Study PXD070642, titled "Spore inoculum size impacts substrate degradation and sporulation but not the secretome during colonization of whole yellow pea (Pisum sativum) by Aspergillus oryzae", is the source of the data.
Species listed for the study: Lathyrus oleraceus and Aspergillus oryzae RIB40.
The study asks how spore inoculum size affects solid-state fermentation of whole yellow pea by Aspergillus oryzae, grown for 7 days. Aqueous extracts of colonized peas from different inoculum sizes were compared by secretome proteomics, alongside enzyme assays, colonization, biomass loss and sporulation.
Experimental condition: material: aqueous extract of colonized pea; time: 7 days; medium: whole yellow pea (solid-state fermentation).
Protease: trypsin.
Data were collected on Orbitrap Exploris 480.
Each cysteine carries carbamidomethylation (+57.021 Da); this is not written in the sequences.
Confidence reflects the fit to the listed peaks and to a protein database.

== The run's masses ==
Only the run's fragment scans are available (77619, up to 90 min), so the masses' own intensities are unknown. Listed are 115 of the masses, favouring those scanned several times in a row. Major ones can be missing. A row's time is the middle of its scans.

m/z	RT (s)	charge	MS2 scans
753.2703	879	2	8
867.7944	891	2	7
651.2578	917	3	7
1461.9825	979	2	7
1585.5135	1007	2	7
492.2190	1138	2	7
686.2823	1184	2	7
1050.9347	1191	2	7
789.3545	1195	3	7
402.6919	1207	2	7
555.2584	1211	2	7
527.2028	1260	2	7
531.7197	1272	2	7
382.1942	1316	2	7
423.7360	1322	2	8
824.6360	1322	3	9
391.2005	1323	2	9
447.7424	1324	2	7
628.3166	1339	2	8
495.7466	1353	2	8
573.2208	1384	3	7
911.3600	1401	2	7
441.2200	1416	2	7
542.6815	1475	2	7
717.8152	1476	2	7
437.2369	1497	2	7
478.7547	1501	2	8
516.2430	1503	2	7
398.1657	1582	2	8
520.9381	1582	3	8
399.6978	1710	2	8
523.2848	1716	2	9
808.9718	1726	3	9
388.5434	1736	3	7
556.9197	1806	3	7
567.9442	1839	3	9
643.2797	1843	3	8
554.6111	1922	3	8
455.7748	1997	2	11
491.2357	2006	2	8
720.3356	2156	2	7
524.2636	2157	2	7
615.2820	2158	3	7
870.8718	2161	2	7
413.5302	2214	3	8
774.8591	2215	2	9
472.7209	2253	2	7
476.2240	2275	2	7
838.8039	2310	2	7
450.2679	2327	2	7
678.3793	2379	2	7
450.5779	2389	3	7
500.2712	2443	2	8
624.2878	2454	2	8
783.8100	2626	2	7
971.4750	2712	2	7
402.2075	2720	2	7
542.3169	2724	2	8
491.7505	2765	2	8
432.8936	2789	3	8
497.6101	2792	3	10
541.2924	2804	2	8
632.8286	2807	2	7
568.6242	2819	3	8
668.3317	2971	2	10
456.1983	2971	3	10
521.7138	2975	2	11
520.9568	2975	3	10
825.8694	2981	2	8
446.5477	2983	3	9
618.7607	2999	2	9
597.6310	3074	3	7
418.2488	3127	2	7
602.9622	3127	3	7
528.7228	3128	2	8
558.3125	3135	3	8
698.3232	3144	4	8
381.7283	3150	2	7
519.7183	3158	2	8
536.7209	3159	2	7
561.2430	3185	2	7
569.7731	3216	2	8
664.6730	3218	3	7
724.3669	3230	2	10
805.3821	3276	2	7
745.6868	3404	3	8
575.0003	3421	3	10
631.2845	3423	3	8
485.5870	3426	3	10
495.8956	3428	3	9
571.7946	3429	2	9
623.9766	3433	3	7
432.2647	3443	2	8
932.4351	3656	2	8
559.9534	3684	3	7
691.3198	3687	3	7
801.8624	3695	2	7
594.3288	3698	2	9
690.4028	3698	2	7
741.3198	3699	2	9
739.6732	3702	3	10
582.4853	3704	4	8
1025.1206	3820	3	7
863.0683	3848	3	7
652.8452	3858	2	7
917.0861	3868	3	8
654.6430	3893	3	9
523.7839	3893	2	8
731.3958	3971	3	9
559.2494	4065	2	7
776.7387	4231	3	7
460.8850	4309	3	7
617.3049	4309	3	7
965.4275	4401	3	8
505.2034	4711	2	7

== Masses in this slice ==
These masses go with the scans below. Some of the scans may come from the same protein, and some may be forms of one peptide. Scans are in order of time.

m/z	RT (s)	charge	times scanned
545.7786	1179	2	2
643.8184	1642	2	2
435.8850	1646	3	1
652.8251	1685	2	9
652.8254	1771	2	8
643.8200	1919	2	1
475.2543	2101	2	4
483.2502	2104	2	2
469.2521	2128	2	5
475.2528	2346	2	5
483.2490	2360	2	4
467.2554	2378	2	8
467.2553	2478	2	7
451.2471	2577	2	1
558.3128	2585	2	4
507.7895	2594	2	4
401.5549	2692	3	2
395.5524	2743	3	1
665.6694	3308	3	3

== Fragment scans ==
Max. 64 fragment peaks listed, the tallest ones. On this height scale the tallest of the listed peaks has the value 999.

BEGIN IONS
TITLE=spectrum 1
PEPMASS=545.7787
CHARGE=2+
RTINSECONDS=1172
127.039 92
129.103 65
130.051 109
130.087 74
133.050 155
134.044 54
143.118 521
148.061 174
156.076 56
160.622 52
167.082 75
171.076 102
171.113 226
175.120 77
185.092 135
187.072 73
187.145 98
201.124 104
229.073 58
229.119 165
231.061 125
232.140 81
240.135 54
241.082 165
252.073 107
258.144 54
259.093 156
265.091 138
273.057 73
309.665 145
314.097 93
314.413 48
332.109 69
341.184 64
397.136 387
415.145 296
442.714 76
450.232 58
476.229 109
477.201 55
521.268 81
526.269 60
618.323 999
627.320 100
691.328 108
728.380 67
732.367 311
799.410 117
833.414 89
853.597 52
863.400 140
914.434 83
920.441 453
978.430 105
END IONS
Candidate peptides:
  GISTNPASTSR | 99%
From: SspA (sspA, C5H8J4)
Interpreted peaks:
- a2, 143.118
- b2, 171.113
- y1, 175.120
- int. IS, 201.124
- b3-H2O, 240.135
- b3, 258.144
- y6^2+, 309.665
- b4-H2O, 341.184
- y4, 450.232
- y5, 521.268
- y6, 618.323
- y7, 732.367
- y8, 833.414
- y9, 920.441

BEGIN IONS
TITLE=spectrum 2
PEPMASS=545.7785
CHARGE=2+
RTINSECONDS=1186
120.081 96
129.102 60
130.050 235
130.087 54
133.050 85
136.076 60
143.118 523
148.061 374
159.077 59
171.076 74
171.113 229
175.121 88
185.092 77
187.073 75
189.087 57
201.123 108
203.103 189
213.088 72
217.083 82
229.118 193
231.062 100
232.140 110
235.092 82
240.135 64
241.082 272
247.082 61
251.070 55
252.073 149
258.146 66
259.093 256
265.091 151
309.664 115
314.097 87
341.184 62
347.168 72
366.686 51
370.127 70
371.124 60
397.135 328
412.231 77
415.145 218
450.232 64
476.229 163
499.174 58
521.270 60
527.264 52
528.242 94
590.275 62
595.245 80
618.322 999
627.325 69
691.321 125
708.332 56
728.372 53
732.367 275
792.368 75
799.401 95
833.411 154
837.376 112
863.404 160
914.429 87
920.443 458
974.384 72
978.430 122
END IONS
Same precursor as scan 1 and at about the same time. Shared peaks include that scan's y1, y4, y5, y6, y6^2+, y7, y8 and y9.
Candidate peptides:
  GISTNPASTSR | 99%
From: SspA (sspA, C5H8J4)
Interpreted peaks:
- a2, 143.118
- b2, 171.113
- y1, 175.121
- b3-H2O, 240.135
- b3, 258.146
- y6^2+, 309.664
- b4-H2O, 341.184
- y7^2+, 366.686
- y4, 450.232
- y5, 521.270
- y6, 618.322
- y7, 732.367
- y8, 833.411
- y9, 920.443

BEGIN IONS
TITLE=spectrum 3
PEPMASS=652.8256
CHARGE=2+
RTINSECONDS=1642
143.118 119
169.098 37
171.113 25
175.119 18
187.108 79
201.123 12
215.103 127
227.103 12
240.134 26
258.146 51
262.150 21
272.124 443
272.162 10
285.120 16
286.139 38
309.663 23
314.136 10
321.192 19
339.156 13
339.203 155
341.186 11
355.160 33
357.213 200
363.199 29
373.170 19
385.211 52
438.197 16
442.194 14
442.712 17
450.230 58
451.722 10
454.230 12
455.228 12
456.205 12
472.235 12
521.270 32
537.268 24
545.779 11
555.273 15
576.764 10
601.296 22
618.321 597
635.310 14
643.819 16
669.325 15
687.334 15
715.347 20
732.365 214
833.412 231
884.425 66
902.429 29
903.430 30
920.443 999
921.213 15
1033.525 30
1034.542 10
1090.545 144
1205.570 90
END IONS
Against scan 1, the neutral mass is about 214.09 Da heavier. Recurring here: scan 1's y1, y4, y5, y6, y6^2+, y7, y8 and y9. Moved by the same mass: that scan's b2 to 385.211 (b4 here), b3 to 472.235 (b5 here).
Candidate peptides:
  VDGISTNPASTSR | 99%
From: SspA (sspA, C5H8J4)
Interpreted peaks:
- int. GI-CO, 143.118
- int. PA, 169.098
- int. GI, 171.113
- y1, 175.119
- a2, 187.108
- int. IS, 201.123
- b2, 215.103
- int. GIS-H2O, 240.134
- int. GIS, 258.146
- y2, 262.150
- b3, 272.124
- int. DGI, 286.139
- y6^2+, 309.663
- a4, 357.213
- y3, 363.199
- int. DGIS, 373.170
- b4, 385.211
- y4, 450.230
- y9-H2O^2+, 451.722
- b5-H2O, 454.230
- b5, 472.235
- y5, 521.270
- y11-NH3^2+, 537.268
- y11^2+, 545.779
- b6-H2O, 555.273
- y6-NH3, 601.296
- y6, 618.321
- parent-H2O^2+, 643.819
- b7-H2O, 669.325
- b7, 687.334
- y7-NH3, 715.347
- y7, 732.365
- y8, 833.412
- y9-H2O, 902.429
- y9-H2O 13C, 903.430
- y9, 920.443
- y10, 1033.525
- y11, 1090.545
- y12, 1205.570

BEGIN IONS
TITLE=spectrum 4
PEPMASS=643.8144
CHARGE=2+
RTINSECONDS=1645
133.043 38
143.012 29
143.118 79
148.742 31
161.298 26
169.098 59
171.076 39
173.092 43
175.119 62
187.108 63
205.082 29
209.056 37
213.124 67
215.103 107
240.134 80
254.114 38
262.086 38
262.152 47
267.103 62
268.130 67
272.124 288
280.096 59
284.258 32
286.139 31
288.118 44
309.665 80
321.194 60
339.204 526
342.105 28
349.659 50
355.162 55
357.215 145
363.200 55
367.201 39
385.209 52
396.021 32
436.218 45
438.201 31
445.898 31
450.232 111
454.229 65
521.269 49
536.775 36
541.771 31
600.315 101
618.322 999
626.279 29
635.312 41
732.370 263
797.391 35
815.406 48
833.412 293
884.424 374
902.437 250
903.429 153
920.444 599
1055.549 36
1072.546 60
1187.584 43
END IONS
Against scan 3, this peptide measures about 18.02 Da lighter. Recurring here: that scan's y2, y3, y4, y5, y6, y6^2+, y7 and y8. Moved by the same mass, divided by the ion's charge: scan 3's y9 to 902.437, y11 to 1072.546, y11^2+ to 536.775.
Candidate peptides:
  VDGIS(-18.01)TNPASTSR | 75%
  VDGIST(-18.01)NPASTSR | 5%
The doubt is over which residue is modified.
From: SspA (sspA, C5H8J4), if the peptide is right
Interpreted peaks (top candidate):
- int. PA, 169.098
- int. S(-18.01)T, 171.076
- y1, 175.119
- a2, 187.108
- b2, 215.103
- int. GIS(-18.01), 240.134
- b3-H2O, 254.114
- y2, 262.152
- b3, 272.124
- int. DGI, 286.139
- y6^2+, 309.665
- int. DGIS(-18.01), 355.162
- a4, 357.215
- y3, 363.200
- b4-H2O, 367.201
- b4, 385.209
- b5-H2O, 436.218
- y4, 450.232
- b5, 454.229
- y5, 521.269
- y11^2+, 536.775
- y6-H2O, 600.315
- y6, 618.322
- parent-NH3^2+, 635.312
- y7, 732.370
- y8-H2O, 815.406
- y8, 833.412
- y9-H2O, 884.424
- y9, 902.437
- y11, 1072.546

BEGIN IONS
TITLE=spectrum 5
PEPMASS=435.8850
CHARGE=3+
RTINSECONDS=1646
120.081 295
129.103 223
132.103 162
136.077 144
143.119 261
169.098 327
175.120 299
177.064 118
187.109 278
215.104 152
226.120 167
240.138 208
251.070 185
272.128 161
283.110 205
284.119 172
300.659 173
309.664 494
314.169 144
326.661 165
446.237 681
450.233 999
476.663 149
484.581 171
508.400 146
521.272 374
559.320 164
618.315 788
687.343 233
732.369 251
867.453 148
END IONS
Candidate peptides:
  VDGISTNPASTSR selected as M+1 | 99%
From: SspA (sspA, C5H8J4)
Interpreted peaks:
- int. PA, 169.098
- y1, 175.120
- a2, 187.109
- b2, 215.104
- b3, 272.128
- y6-H2O^2+, 300.659
- y6^2+, 309.664
- y4, 450.233
- y5, 521.272
- y6, 618.315
- b7, 687.343
- y7, 732.369

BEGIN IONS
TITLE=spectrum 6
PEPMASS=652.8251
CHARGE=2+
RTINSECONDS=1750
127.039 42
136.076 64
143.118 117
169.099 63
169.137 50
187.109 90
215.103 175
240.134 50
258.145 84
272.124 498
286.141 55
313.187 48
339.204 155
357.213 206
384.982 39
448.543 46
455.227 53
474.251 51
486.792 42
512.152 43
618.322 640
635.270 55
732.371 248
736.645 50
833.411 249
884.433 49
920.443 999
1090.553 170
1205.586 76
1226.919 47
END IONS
The same precursor as scan 3, but 2 min later. Shared peaks include scan 3's b2, b3, y6, y7, y8, y9, y11 and y12.
Candidate peptides:
  VDGISTNPASTSR | 99%
From: SspA (sspA, C5H8J4)
Interpreted peaks:
- int. PA, 169.099
- a2, 187.109
- b2, 215.103
- int. GIS-H2O, 240.134
- int. GIS, 258.145
- b3, 272.124
- int. DGI, 286.141
- y6, 618.322
- y7, 732.371
- y8, 833.411
- y9, 920.443
- y11, 1090.553
- y12, 1205.586

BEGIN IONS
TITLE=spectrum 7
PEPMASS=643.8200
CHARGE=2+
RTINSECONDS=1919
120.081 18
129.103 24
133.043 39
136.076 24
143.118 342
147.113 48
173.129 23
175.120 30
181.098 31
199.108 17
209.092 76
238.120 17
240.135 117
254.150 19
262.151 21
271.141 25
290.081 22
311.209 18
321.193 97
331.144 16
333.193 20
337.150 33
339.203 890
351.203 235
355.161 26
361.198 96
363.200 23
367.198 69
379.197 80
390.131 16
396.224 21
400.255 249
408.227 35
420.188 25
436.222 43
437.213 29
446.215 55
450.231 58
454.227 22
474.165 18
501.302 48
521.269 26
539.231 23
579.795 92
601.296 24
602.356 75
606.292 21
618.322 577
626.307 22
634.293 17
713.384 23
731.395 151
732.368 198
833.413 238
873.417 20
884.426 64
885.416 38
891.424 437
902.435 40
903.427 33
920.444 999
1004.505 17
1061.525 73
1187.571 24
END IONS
Relative to scan 6, this peptide measures about 18.01 Da lighter. The peaks in common include scan 6's y6, y7, y8 and y9. Shifted by that mass: that scan's y12 to 1187.571.
Candidate peptides:
  VD(-18.01)GISTNPASTSR | 85%
From: SspA (sspA, C5H8J4)
Interpreted peaks:
- y1, 175.120
- y2, 262.151
- a4, 339.203
- int. D(-18.01)GIS, 355.161
- y3, 363.200
- b4, 367.198
- b5-H2O, 436.222
- y4, 450.231
- b5, 454.227
- y5, 521.269
- y6-NH3, 601.296
- y6, 618.322
- y7, 732.368
- y8, 833.413
- y9-H2O, 902.435
- y9-NH3, 903.427
- y9, 920.444
- y12, 1187.571

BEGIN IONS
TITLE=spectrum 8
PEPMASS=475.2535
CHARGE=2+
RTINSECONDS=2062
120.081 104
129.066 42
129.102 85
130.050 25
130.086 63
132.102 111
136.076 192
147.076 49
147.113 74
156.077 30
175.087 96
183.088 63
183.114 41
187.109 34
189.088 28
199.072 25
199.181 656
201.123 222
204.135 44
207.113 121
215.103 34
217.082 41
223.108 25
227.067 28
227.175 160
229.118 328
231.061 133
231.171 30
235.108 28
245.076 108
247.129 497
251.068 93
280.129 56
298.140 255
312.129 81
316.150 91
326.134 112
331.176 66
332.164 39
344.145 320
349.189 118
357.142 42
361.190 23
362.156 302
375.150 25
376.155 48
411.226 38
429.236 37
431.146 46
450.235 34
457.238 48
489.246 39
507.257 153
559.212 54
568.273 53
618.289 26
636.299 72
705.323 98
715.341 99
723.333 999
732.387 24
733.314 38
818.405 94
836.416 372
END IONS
Candidate peptides:
  ILSEGTW(+15.99)K | 90%
From: SspA (sspA, C5H8J4)
Interpreted peaks:
- y1-H2O, 129.102
- y1-NH3, 130.086
- y1, 147.113
- a2, 199.181
- b2, 227.175
- y2-H2O, 331.176
- y2-NH3, 332.164
- y2, 349.189
- int. SEGT, 375.150
- y3, 450.235
- y4-H2O, 489.246
- y4, 507.257
- y5-H2O, 618.289
- y5, 636.299
- y6-H2O, 705.323
- y6, 723.333
- y7-H2O, 818.405
- y7, 836.416

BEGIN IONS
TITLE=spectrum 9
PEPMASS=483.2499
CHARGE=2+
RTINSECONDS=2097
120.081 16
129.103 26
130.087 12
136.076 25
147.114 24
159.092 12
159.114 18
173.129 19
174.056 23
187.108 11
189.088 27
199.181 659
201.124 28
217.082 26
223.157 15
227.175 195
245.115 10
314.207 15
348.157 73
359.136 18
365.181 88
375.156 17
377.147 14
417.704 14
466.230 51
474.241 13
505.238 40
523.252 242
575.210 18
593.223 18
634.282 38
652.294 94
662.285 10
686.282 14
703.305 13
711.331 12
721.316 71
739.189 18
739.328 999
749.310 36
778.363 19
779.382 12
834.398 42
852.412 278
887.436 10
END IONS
Compared with scan 8, this peptide measures about 15.99 Da heavier. Recurring here: that scan's b2 and y1. Moved by the same mass: scan 8's y2 to 365.181, y3 to 466.230, y4 to 523.252, y5 to 652.294, y6 to 739.328.
Candidate peptides:
  ILSEGTW(+31.99)K | 90%
From: SspA (sspA, C5H8J4)
Interpreted peaks:
- y1-H2O, 129.103
- y1-NH3, 130.087
- y1, 147.114
- immonium W, 159.092
- int. LS-CO, 173.129
- int. SE-CO, 189.088
- a2, 199.181
- int. LS, 201.124
- int. SE, 217.082
- b2, 227.175
- b3, 314.207
- y2-NH3, 348.157
- int. GTW(+31.99)-H2O, 359.136
- y2, 365.181
- int. GTW(+31.99), 377.147
- y7-H2O^2+, 417.704
- y3, 466.230
- parent-H2O^2+, 474.241
- y4-H2O, 505.238
- y4, 523.252
- y5-H2O, 634.282
- y5, 652.294
- y6-H2O, 721.316
- y6, 739.328
- y7-H2O, 834.398
- y7, 852.412

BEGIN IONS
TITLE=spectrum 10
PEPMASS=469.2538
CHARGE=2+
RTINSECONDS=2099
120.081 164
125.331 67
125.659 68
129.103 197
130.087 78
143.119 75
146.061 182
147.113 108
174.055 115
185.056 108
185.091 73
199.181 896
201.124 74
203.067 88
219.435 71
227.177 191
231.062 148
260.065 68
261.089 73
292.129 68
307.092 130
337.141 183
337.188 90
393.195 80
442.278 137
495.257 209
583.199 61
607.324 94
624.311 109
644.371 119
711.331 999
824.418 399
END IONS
Against scan 8, the neutral mass is about 12.00 Da lighter. Shared peaks include that scan's b2 and y1. Shifted by that mass: that scan's y2 to 337.188, y4 to 495.257, y6 to 711.331, y7 to 824.418.
Candidate peptides:
  ILSEGTW(+3.99)K | 90%
From: SspA (sspA, C5H8J4)
Interpreted peaks:
- y1-H2O, 129.103
- y1-NH3, 130.087
- y1, 147.113
- a2, 199.181
- int. LS, 201.124
- b2, 227.177
- int. TW(+3.99), 292.129
- y2, 337.188
- y4, 495.257
- y6, 711.331
- y7, 824.418

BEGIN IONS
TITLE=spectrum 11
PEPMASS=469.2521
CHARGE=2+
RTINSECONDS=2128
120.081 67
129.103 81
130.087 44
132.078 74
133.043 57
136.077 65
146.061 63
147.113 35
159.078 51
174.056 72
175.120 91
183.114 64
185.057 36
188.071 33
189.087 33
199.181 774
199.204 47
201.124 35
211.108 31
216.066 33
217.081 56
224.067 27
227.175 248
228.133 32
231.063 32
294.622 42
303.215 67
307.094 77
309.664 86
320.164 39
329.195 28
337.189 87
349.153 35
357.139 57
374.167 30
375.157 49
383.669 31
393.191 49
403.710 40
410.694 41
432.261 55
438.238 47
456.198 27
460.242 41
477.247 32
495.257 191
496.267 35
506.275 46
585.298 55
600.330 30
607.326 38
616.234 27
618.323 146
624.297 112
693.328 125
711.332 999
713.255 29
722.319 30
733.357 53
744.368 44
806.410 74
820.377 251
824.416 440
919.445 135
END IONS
Same precursor as scan 10 and at about the same time. Recurring here: that scan's b2, y1, y2, y4, y6 and y7.
Candidate peptides:
  ILSEGTW(+3.99)K | 90%
From: SspA (sspA, C5H8J4)
Interpreted peaks:
- y1-H2O, 129.103
- y1-NH3, 130.087
- y1, 147.113
- int. GT, 159.078
- int. LS-H2O, 183.114
- int. SE-CO, 189.087
- a2, 199.181
- int. LS, 201.124
- int. SE, 217.081
- b2, 227.175
- y2-NH3, 320.164
- y2, 337.189
- int. GTW(+3.99), 349.153
- y7-H2O^2+, 403.710
- y3, 438.238
- parent-H2O^2+, 460.242
- y4-H2O, 477.247
- y4, 495.257
- y5, 624.297
- y6-H2O, 693.328
- y6, 711.332
- y7-H2O, 806.410
- y7, 824.416

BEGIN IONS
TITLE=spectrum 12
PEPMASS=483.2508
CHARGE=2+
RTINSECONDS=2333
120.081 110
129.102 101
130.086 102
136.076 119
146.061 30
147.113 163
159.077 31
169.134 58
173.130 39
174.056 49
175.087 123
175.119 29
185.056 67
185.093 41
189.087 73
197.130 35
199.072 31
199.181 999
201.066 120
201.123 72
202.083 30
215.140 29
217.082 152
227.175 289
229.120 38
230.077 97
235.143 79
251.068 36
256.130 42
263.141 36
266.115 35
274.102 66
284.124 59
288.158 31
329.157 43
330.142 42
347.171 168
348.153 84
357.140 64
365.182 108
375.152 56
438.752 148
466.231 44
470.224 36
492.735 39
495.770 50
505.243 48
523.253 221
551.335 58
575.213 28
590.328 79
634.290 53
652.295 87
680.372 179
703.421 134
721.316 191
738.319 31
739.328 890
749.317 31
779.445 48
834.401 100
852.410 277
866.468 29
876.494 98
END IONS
Same precursor as scan 9, but 4 min later. Shared peaks include that scan's b2, y1, y2, y3, y4, y5, y6 and y7.
Candidate peptides:
  ILSEGTW(+31.99)K | 90%
From: SspA (sspA, C5H8J4)
Interpreted peaks:
- y1-H2O, 129.102
- y1-NH3, 130.086
- y1, 147.113
- int. GT, 159.077
- int. LS-CO, 173.130
- int. SE-CO, 189.087
- int. SE-H2O, 199.072
- a2, 199.181
- int. LS, 201.123
- int. SE, 217.082
- b2, 227.175
- int. SEG, 274.102
- y2-H2O, 347.171
- y2-NH3, 348.153
- y2, 365.182
- int. SEGT, 375.152
- y3, 466.231
- y4-H2O, 505.243
- y4, 523.253
- y5-H2O, 634.290
- y5, 652.295
- y6-H2O, 721.316
- y6, 739.328
- y7-H2O, 834.401
- y7, 852.410

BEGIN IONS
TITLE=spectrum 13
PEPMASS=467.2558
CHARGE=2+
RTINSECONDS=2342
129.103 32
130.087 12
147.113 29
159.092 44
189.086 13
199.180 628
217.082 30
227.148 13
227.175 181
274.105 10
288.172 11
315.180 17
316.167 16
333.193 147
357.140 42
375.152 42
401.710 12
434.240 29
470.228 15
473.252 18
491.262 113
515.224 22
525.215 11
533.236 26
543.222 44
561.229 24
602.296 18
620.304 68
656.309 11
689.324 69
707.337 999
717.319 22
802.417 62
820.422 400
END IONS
Compared with scan 11, this peptide measures about 3.99 Da lighter. Recurring here: scan 11's b2 and y1. Shifted by that mass: that scan's y2 to 333.193, y3 to 434.240, y4 to 491.262, y5 to 620.304, y6 to 707.337.
Candidate peptides:
  ILSEGTWK | 99%
From: SspA (sspA, C5H8J4)
Interpreted peaks:
- y1-H2O, 129.103
- y1-NH3, 130.087
- y1, 147.113
- immonium W, 159.092
- int. SE-CO, 189.086
- a2, 199.180
- int. SE, 217.082
- b2, 227.175
- int. SEG, 274.105
- y2-H2O, 315.180
- y2-NH3, 316.167
- y2, 333.193
- int. SEGT, 375.152
- y7-H2O^2+, 401.710
- y3, 434.240
- y4-H2O, 473.252
- y4, 491.262
- y5-H2O, 602.296
- y5, 620.304
- y6-H2O, 689.324
- y6, 707.337
- y7-H2O, 802.417
- y7, 820.422

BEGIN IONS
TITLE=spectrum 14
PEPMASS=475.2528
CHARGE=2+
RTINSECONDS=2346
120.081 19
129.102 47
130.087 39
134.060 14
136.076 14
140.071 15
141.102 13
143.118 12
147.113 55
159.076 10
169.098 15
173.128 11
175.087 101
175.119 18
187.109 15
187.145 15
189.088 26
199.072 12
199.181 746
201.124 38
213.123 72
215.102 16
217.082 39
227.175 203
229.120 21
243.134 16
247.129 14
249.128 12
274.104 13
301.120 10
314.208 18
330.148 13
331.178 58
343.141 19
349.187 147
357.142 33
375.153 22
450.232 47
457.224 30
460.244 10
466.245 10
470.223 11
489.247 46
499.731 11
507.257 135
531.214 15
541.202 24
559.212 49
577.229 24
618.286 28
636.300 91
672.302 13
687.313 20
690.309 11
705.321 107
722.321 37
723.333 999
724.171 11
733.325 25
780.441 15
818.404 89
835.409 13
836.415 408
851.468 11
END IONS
The same precursor as scan 8, but 5 min later. Recurring here: that scan's b2, y1, y2, y3, y4, y5, y6 and y7.
Candidate peptides:
  ILSEGTW(+15.99)K | 90%
From: SspA (sspA, C5H8J4)
Interpreted peaks:
- y1-H2O, 129.102
- y1-NH3, 130.087
- y1, 147.113
- int. GT, 159.076
- int. LS-CO, 173.128
- int. SE-CO, 189.088
- int. SE-H2O, 199.072
- a2, 199.181
- int. LS, 201.124
- int. SE, 217.082
- b2, 227.175
- int. SEG, 274.104
- b3, 314.208
- y2-H2O, 331.178
- y2, 349.187
- int. SEGT, 375.153
- y3, 450.232
- parent-H2O^2+, 466.245
- y4-H2O, 489.247
- y4, 507.257
- y5-H2O, 618.286
- y5, 636.300
- y6-H2O, 705.321
- y6, 723.333
- y7-H2O, 818.404
- y7, 836.415

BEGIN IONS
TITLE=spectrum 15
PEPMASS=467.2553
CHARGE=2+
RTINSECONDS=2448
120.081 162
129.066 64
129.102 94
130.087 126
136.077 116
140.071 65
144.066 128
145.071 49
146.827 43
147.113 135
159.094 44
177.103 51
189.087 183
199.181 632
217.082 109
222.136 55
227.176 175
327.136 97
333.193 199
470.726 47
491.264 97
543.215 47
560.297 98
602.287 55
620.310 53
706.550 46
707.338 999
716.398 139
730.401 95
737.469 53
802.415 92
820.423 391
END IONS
The same precursor as scan 13, but 2 min later. Shared peaks include that scan's b2, y1, y2, y4, y5, y6 and y7.
Candidate peptides:
  ILSEGTWK | 99%
From: SspA (sspA, C5H8J4)
Interpreted peaks:
- y1-H2O, 129.102
- y1-NH3, 130.087
- y1, 147.113
- immonium W, 159.094
- int. SE-CO, 189.087
- a2, 199.181
- int. SE, 217.082
- b2, 227.176
- y2, 333.193
- y4, 491.264
- y5, 620.310
- y6, 707.338
- y7-H2O, 802.415
- y7, 820.423

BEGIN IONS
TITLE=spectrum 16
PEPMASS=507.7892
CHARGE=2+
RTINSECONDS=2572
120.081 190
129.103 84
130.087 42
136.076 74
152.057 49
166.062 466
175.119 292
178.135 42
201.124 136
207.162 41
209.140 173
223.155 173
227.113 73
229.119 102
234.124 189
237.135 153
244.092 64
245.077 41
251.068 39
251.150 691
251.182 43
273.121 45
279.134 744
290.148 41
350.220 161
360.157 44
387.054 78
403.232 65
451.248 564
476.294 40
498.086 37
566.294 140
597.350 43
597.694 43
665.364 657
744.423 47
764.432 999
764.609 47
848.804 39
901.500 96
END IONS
Candidate peptides:
  IHVVYLDR | 99%
From: SspA (sspA, C5H8J4)
Interpreted peaks:
- immonium Y, 136.076
- y1, 175.119
- int. LD-CO, 201.124
- int. HV-CO, 209.140
- a2, 223.155
- int. LD, 229.119
- int. HV, 237.135
- b2, 251.150
- y2-NH3, 273.121
- y2, 290.148
- b3, 350.220
- y3, 403.232
- y7^2+, 451.248
- y4, 566.294
- y5, 665.364
- y6, 764.432
- y7, 901.500

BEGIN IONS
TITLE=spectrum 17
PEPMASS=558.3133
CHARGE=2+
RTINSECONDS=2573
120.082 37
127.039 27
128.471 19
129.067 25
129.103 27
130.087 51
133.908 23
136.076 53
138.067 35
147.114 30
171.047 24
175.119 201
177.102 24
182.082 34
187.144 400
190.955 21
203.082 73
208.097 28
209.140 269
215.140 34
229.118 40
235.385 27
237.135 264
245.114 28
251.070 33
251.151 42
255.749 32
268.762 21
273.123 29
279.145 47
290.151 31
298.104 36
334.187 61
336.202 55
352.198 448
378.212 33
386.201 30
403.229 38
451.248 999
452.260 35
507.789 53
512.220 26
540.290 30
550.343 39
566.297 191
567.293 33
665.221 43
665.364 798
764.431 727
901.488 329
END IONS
Compared with scan 16, this peptide measures about 101.05 Da heavier. Shared peaks include scan 16's y1, y2, y3, y4, y5, y6, y7 and y7^2+. Moved by the same mass: scan 16's b2 to 352.198 (b3 here).
Candidate peptides:
  TIHVVYLDR | 99%
From: SspA (sspA, C5H8J4)
Interpreted peaks:
- immonium Y, 136.076
- y1, 175.119
- a2, 187.144
- int. HV-CO, 209.140
- b2, 215.140
- int. LD, 229.118
- int. HV, 237.135
- int. IH, 251.151
- y2-NH3, 273.123
- y2, 290.151
- b3-H2O, 334.187
- int. HVV, 336.202
- b3, 352.198
- y3-NH3, 386.201
- y3, 403.229
- y7^2+, 451.248
- y8^2+, 507.789
- b5, 550.343
- y4, 566.297
- y5, 665.364
- y6, 764.431
- y7, 901.488

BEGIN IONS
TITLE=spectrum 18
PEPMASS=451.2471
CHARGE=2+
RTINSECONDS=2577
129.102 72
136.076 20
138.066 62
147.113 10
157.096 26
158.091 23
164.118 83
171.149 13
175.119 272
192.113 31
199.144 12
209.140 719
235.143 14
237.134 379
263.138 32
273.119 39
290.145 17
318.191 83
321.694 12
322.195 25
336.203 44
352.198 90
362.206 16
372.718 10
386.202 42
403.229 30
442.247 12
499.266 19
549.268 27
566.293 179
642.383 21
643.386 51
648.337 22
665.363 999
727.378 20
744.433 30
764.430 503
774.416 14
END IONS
Compared with scan 16, this peptide measures about 113.08 Da lighter. Recurring here: scan 16's y1, y2, y3, y4, y5 and y6. Moved by the same mass: that scan's b3 to 237.134 (b2 here).
Candidate peptides:
  HVVYLDR | 99%
From: SspA (sspA, C5H8J4)
Interpreted peaks:
- immonium Y, 136.076
- y1-NH3, 158.091
- int. VV-CO, 171.149
- y1, 175.119
- int. VV, 199.144
- a2, 209.140
- int. VY-CO, 235.143
- b2, 237.134
- int. VY, 263.138
- y2-NH3, 273.119
- y2, 290.145
- b3-H2O, 318.191
- b3, 336.203
- int. VVY, 362.206
- y3-NH3, 386.202
- y3, 403.229
- parent-H2O^2+, 442.247
- b4, 499.266
- y4-NH3, 549.268
- y4, 566.293
- y5-NH3, 648.337
- y5, 665.363
- b6, 727.378
- y6, 764.430

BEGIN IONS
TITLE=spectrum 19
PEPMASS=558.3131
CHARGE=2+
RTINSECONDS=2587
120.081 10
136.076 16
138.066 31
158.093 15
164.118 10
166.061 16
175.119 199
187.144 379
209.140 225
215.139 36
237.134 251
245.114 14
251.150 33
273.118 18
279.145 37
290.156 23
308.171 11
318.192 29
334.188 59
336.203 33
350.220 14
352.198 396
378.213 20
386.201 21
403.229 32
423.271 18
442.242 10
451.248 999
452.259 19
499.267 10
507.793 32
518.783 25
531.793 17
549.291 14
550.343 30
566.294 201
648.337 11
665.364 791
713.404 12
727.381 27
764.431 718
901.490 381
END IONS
The same precursor as scan 17 and at about the same time. The peaks in common include scan 17's y1, y3, y4, y5, y6, y7, y7^2+ and y8^2+.
Candidate peptides:
  TIHVVYLDR | 99%
From: SspA (sspA, C5H8J4)
Interpreted peaks:
- immonium Y, 136.076
- y1-NH3, 158.093
- y1, 175.119
- a2, 187.144
- int. HV-CO, 209.140
- b2, 215.139
- int. HV, 237.134
- int. IH, 251.150
- y2-NH3, 273.118
- b3-H2O, 334.188
- int. HVV, 336.203
- int. IHV, 350.220
- b3, 352.198
- y3-NH3, 386.201
- y3, 403.229
- y7-H2O^2+, 442.242
- y7^2+, 451.248
- int. HVVY, 499.267
- y8^2+, 507.793
- y4, 566.294
- y5-NH3, 648.337
- y5, 665.364
- b6, 713.404
- y6, 764.431
- y7, 901.490

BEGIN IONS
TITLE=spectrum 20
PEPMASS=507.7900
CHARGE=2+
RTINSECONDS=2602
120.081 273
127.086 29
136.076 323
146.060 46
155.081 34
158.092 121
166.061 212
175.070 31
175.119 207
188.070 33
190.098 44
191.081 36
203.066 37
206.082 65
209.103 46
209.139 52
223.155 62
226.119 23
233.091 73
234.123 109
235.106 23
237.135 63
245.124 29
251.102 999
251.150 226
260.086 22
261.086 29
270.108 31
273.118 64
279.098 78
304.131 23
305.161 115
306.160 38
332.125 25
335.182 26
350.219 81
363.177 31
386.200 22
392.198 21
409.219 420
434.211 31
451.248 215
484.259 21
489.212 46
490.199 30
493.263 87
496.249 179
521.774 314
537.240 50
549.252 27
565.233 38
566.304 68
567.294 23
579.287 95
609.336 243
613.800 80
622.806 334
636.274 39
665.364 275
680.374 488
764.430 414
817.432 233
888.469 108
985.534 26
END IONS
The same precursor as scan 16. The peaks in common include scan 16's b2, b3, y1, y5, y6 and y7^2+.
Candidate peptides:
  IHVVYLDR | 99%
From: SspA (sspA, C5H8J4)
Interpreted peaks:
- immonium Y, 136.076
- y1-NH3, 158.092
- y1, 175.119
- a2, 223.155
- b2, 251.150
- y2-NH3, 273.118
- b3, 350.219
- y3-NH3, 386.200
- y7^2+, 451.248
- y5, 665.364
- y6, 764.430

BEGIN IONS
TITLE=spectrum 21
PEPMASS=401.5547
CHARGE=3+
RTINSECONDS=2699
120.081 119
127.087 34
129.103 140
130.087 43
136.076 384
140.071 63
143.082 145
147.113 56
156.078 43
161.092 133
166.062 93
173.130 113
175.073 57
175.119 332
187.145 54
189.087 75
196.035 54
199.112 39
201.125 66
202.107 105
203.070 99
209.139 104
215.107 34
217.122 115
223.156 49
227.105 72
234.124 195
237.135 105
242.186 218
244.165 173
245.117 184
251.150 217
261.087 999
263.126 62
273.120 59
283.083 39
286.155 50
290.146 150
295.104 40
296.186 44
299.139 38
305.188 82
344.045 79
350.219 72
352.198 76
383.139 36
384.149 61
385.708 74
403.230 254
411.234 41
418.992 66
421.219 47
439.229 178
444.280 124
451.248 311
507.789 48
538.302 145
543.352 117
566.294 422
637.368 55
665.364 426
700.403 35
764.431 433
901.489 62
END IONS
Against scan 17, the neutral mass is about 87.03 Da heavier. Shared peaks include that scan's y2, y3, y4, y5, y6, y7, y7^2+ and y8^2+. Moved by the same mass: that scan's b3 to 439.229 (b4 here), b5 to 637.368 (b6 here).
Candidate peptides:
  STIHVVYLDR | 99%
From: SspA (sspA, C5H8J4)
Interpreted peaks:
- immonium Y, 136.076
- a2, 161.092
- y1, 175.119
- b2, 189.087
- int. HV-CO, 209.139
- int. IH-CO, 223.156
- int. HV, 237.135
- int. IH, 251.150
- y2-NH3, 273.120
- y2, 290.146
- int. IHV, 350.219
- int. TIH, 352.198
- y3, 403.230
- a4, 411.234
- b4-H2O, 421.219
- b4, 439.229
- y7^2+, 451.248
- y8^2+, 507.789
- b5, 538.302
- y4, 566.294
- b6, 637.368
- y5, 665.364
- y6, 764.431
- y7, 901.489

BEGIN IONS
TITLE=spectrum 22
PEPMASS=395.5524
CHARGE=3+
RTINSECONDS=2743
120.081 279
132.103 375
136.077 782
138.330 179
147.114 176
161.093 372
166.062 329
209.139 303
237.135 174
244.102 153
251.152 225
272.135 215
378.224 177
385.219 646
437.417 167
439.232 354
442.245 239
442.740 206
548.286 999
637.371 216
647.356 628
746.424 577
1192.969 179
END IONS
Compared with scan 21, this peptide measures about 18.01 Da lighter. Recurring here: that scan's b4 and b6. Shifted by that mass: that scan's y2 to 272.135, y3 to 385.219, y4 to 548.286, y5 to 647.356, y6 to 746.424.
Candidate peptides:
  STIHVVYLD(-18.01)R | 90%
From: SspA (sspA, C5H8J4)
Interpreted peaks:
- immonium Y, 136.077
- a2, 161.093
- int. HV-CO, 209.139
- int. HV, 237.135
- int. IH, 251.152
- y2, 272.135
- y3, 385.219
- b4, 439.232
- y7^2+, 442.245
- y4, 548.286
- b6, 637.371
- y5, 647.356
- y6, 746.424

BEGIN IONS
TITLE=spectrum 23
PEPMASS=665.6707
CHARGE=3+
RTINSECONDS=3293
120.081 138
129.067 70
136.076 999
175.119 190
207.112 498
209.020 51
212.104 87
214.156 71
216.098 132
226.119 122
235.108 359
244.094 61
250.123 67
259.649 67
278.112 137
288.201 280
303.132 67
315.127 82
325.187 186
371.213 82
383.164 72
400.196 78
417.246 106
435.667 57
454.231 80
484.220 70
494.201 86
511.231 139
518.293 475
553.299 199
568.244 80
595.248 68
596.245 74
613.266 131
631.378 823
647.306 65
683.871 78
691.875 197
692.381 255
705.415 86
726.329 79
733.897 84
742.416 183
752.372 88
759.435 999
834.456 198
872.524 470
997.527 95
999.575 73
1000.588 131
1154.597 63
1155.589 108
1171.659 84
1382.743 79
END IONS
Candidate peptides:
  AYYNTPNGNQLQITEIR | 99%
From: SspA (sspA, C5H8J4)
Interpreted peaks:
- immonium Y, 136.076
- y1, 175.119
- a2, 207.112
- int. PN, 212.104
- int. NT, 216.098
- b2, 235.108
- y4^2+, 259.649
- int. YN, 278.112
- y2, 288.201
- y6-H2O^2+, 371.213
- y3, 417.246
- b4-H2O, 494.201
- y4, 518.293
- b5-H2O, 595.248
- b5-NH3, 596.245
- b5, 613.266
- y5, 631.378
- y12^2+, 691.875
- y12^2+ 13C, 692.381
- y6-NH3, 742.416
- y6, 759.435
- y7, 872.524
- y8, 1000.588
- y10, 1171.659
- y12, 1382.743

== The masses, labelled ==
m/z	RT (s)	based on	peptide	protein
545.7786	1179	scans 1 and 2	GISTNPASTSR	sspA
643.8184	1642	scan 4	VDGIS(-18.01)TNPASTSR (uncertain)	sspA, if the peptide is right
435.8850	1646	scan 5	VDGISTNPASTSR selected as M+1	sspA
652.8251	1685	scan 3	VDGISTNPASTSR	sspA
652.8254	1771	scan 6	VDGISTNPASTSR	sspA
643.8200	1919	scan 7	VD(-18.01)GISTNPASTSR	sspA
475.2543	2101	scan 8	ILSEGTW(+15.99)K	sspA
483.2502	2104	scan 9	ILSEGTW(+31.99)K	sspA
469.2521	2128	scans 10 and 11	ILSEGTW(+3.99)K	sspA
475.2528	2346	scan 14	ILSEGTW(+15.99)K	sspA
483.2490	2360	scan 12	ILSEGTW(+31.99)K	sspA
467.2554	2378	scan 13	ILSEGTWK	sspA
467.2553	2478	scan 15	ILSEGTWK	sspA
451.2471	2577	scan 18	HVVYLDR	sspA
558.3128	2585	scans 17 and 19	TIHVVYLDR	sspA
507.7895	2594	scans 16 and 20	IHVVYLDR	sspA
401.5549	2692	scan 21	STIHVVYLDR	sspA
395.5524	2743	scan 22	STIHVVYLD(-18.01)R	sspA
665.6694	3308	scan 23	AYYNTPNGNQLQITEIR	sspA

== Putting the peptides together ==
- Scans 1, 2, 3, 5, 6, 7, 8, 9, 10, 11, 12, 13, 14, 15, 16, 17, 18, 19, 20, 21, 22 and 23: 8 peptides of SspA (sspA, C5H8J4). These scans cover residues 73-82, 92-99, 103-115 and 134-150 of its 305 residues. Scan 4 may belong here too.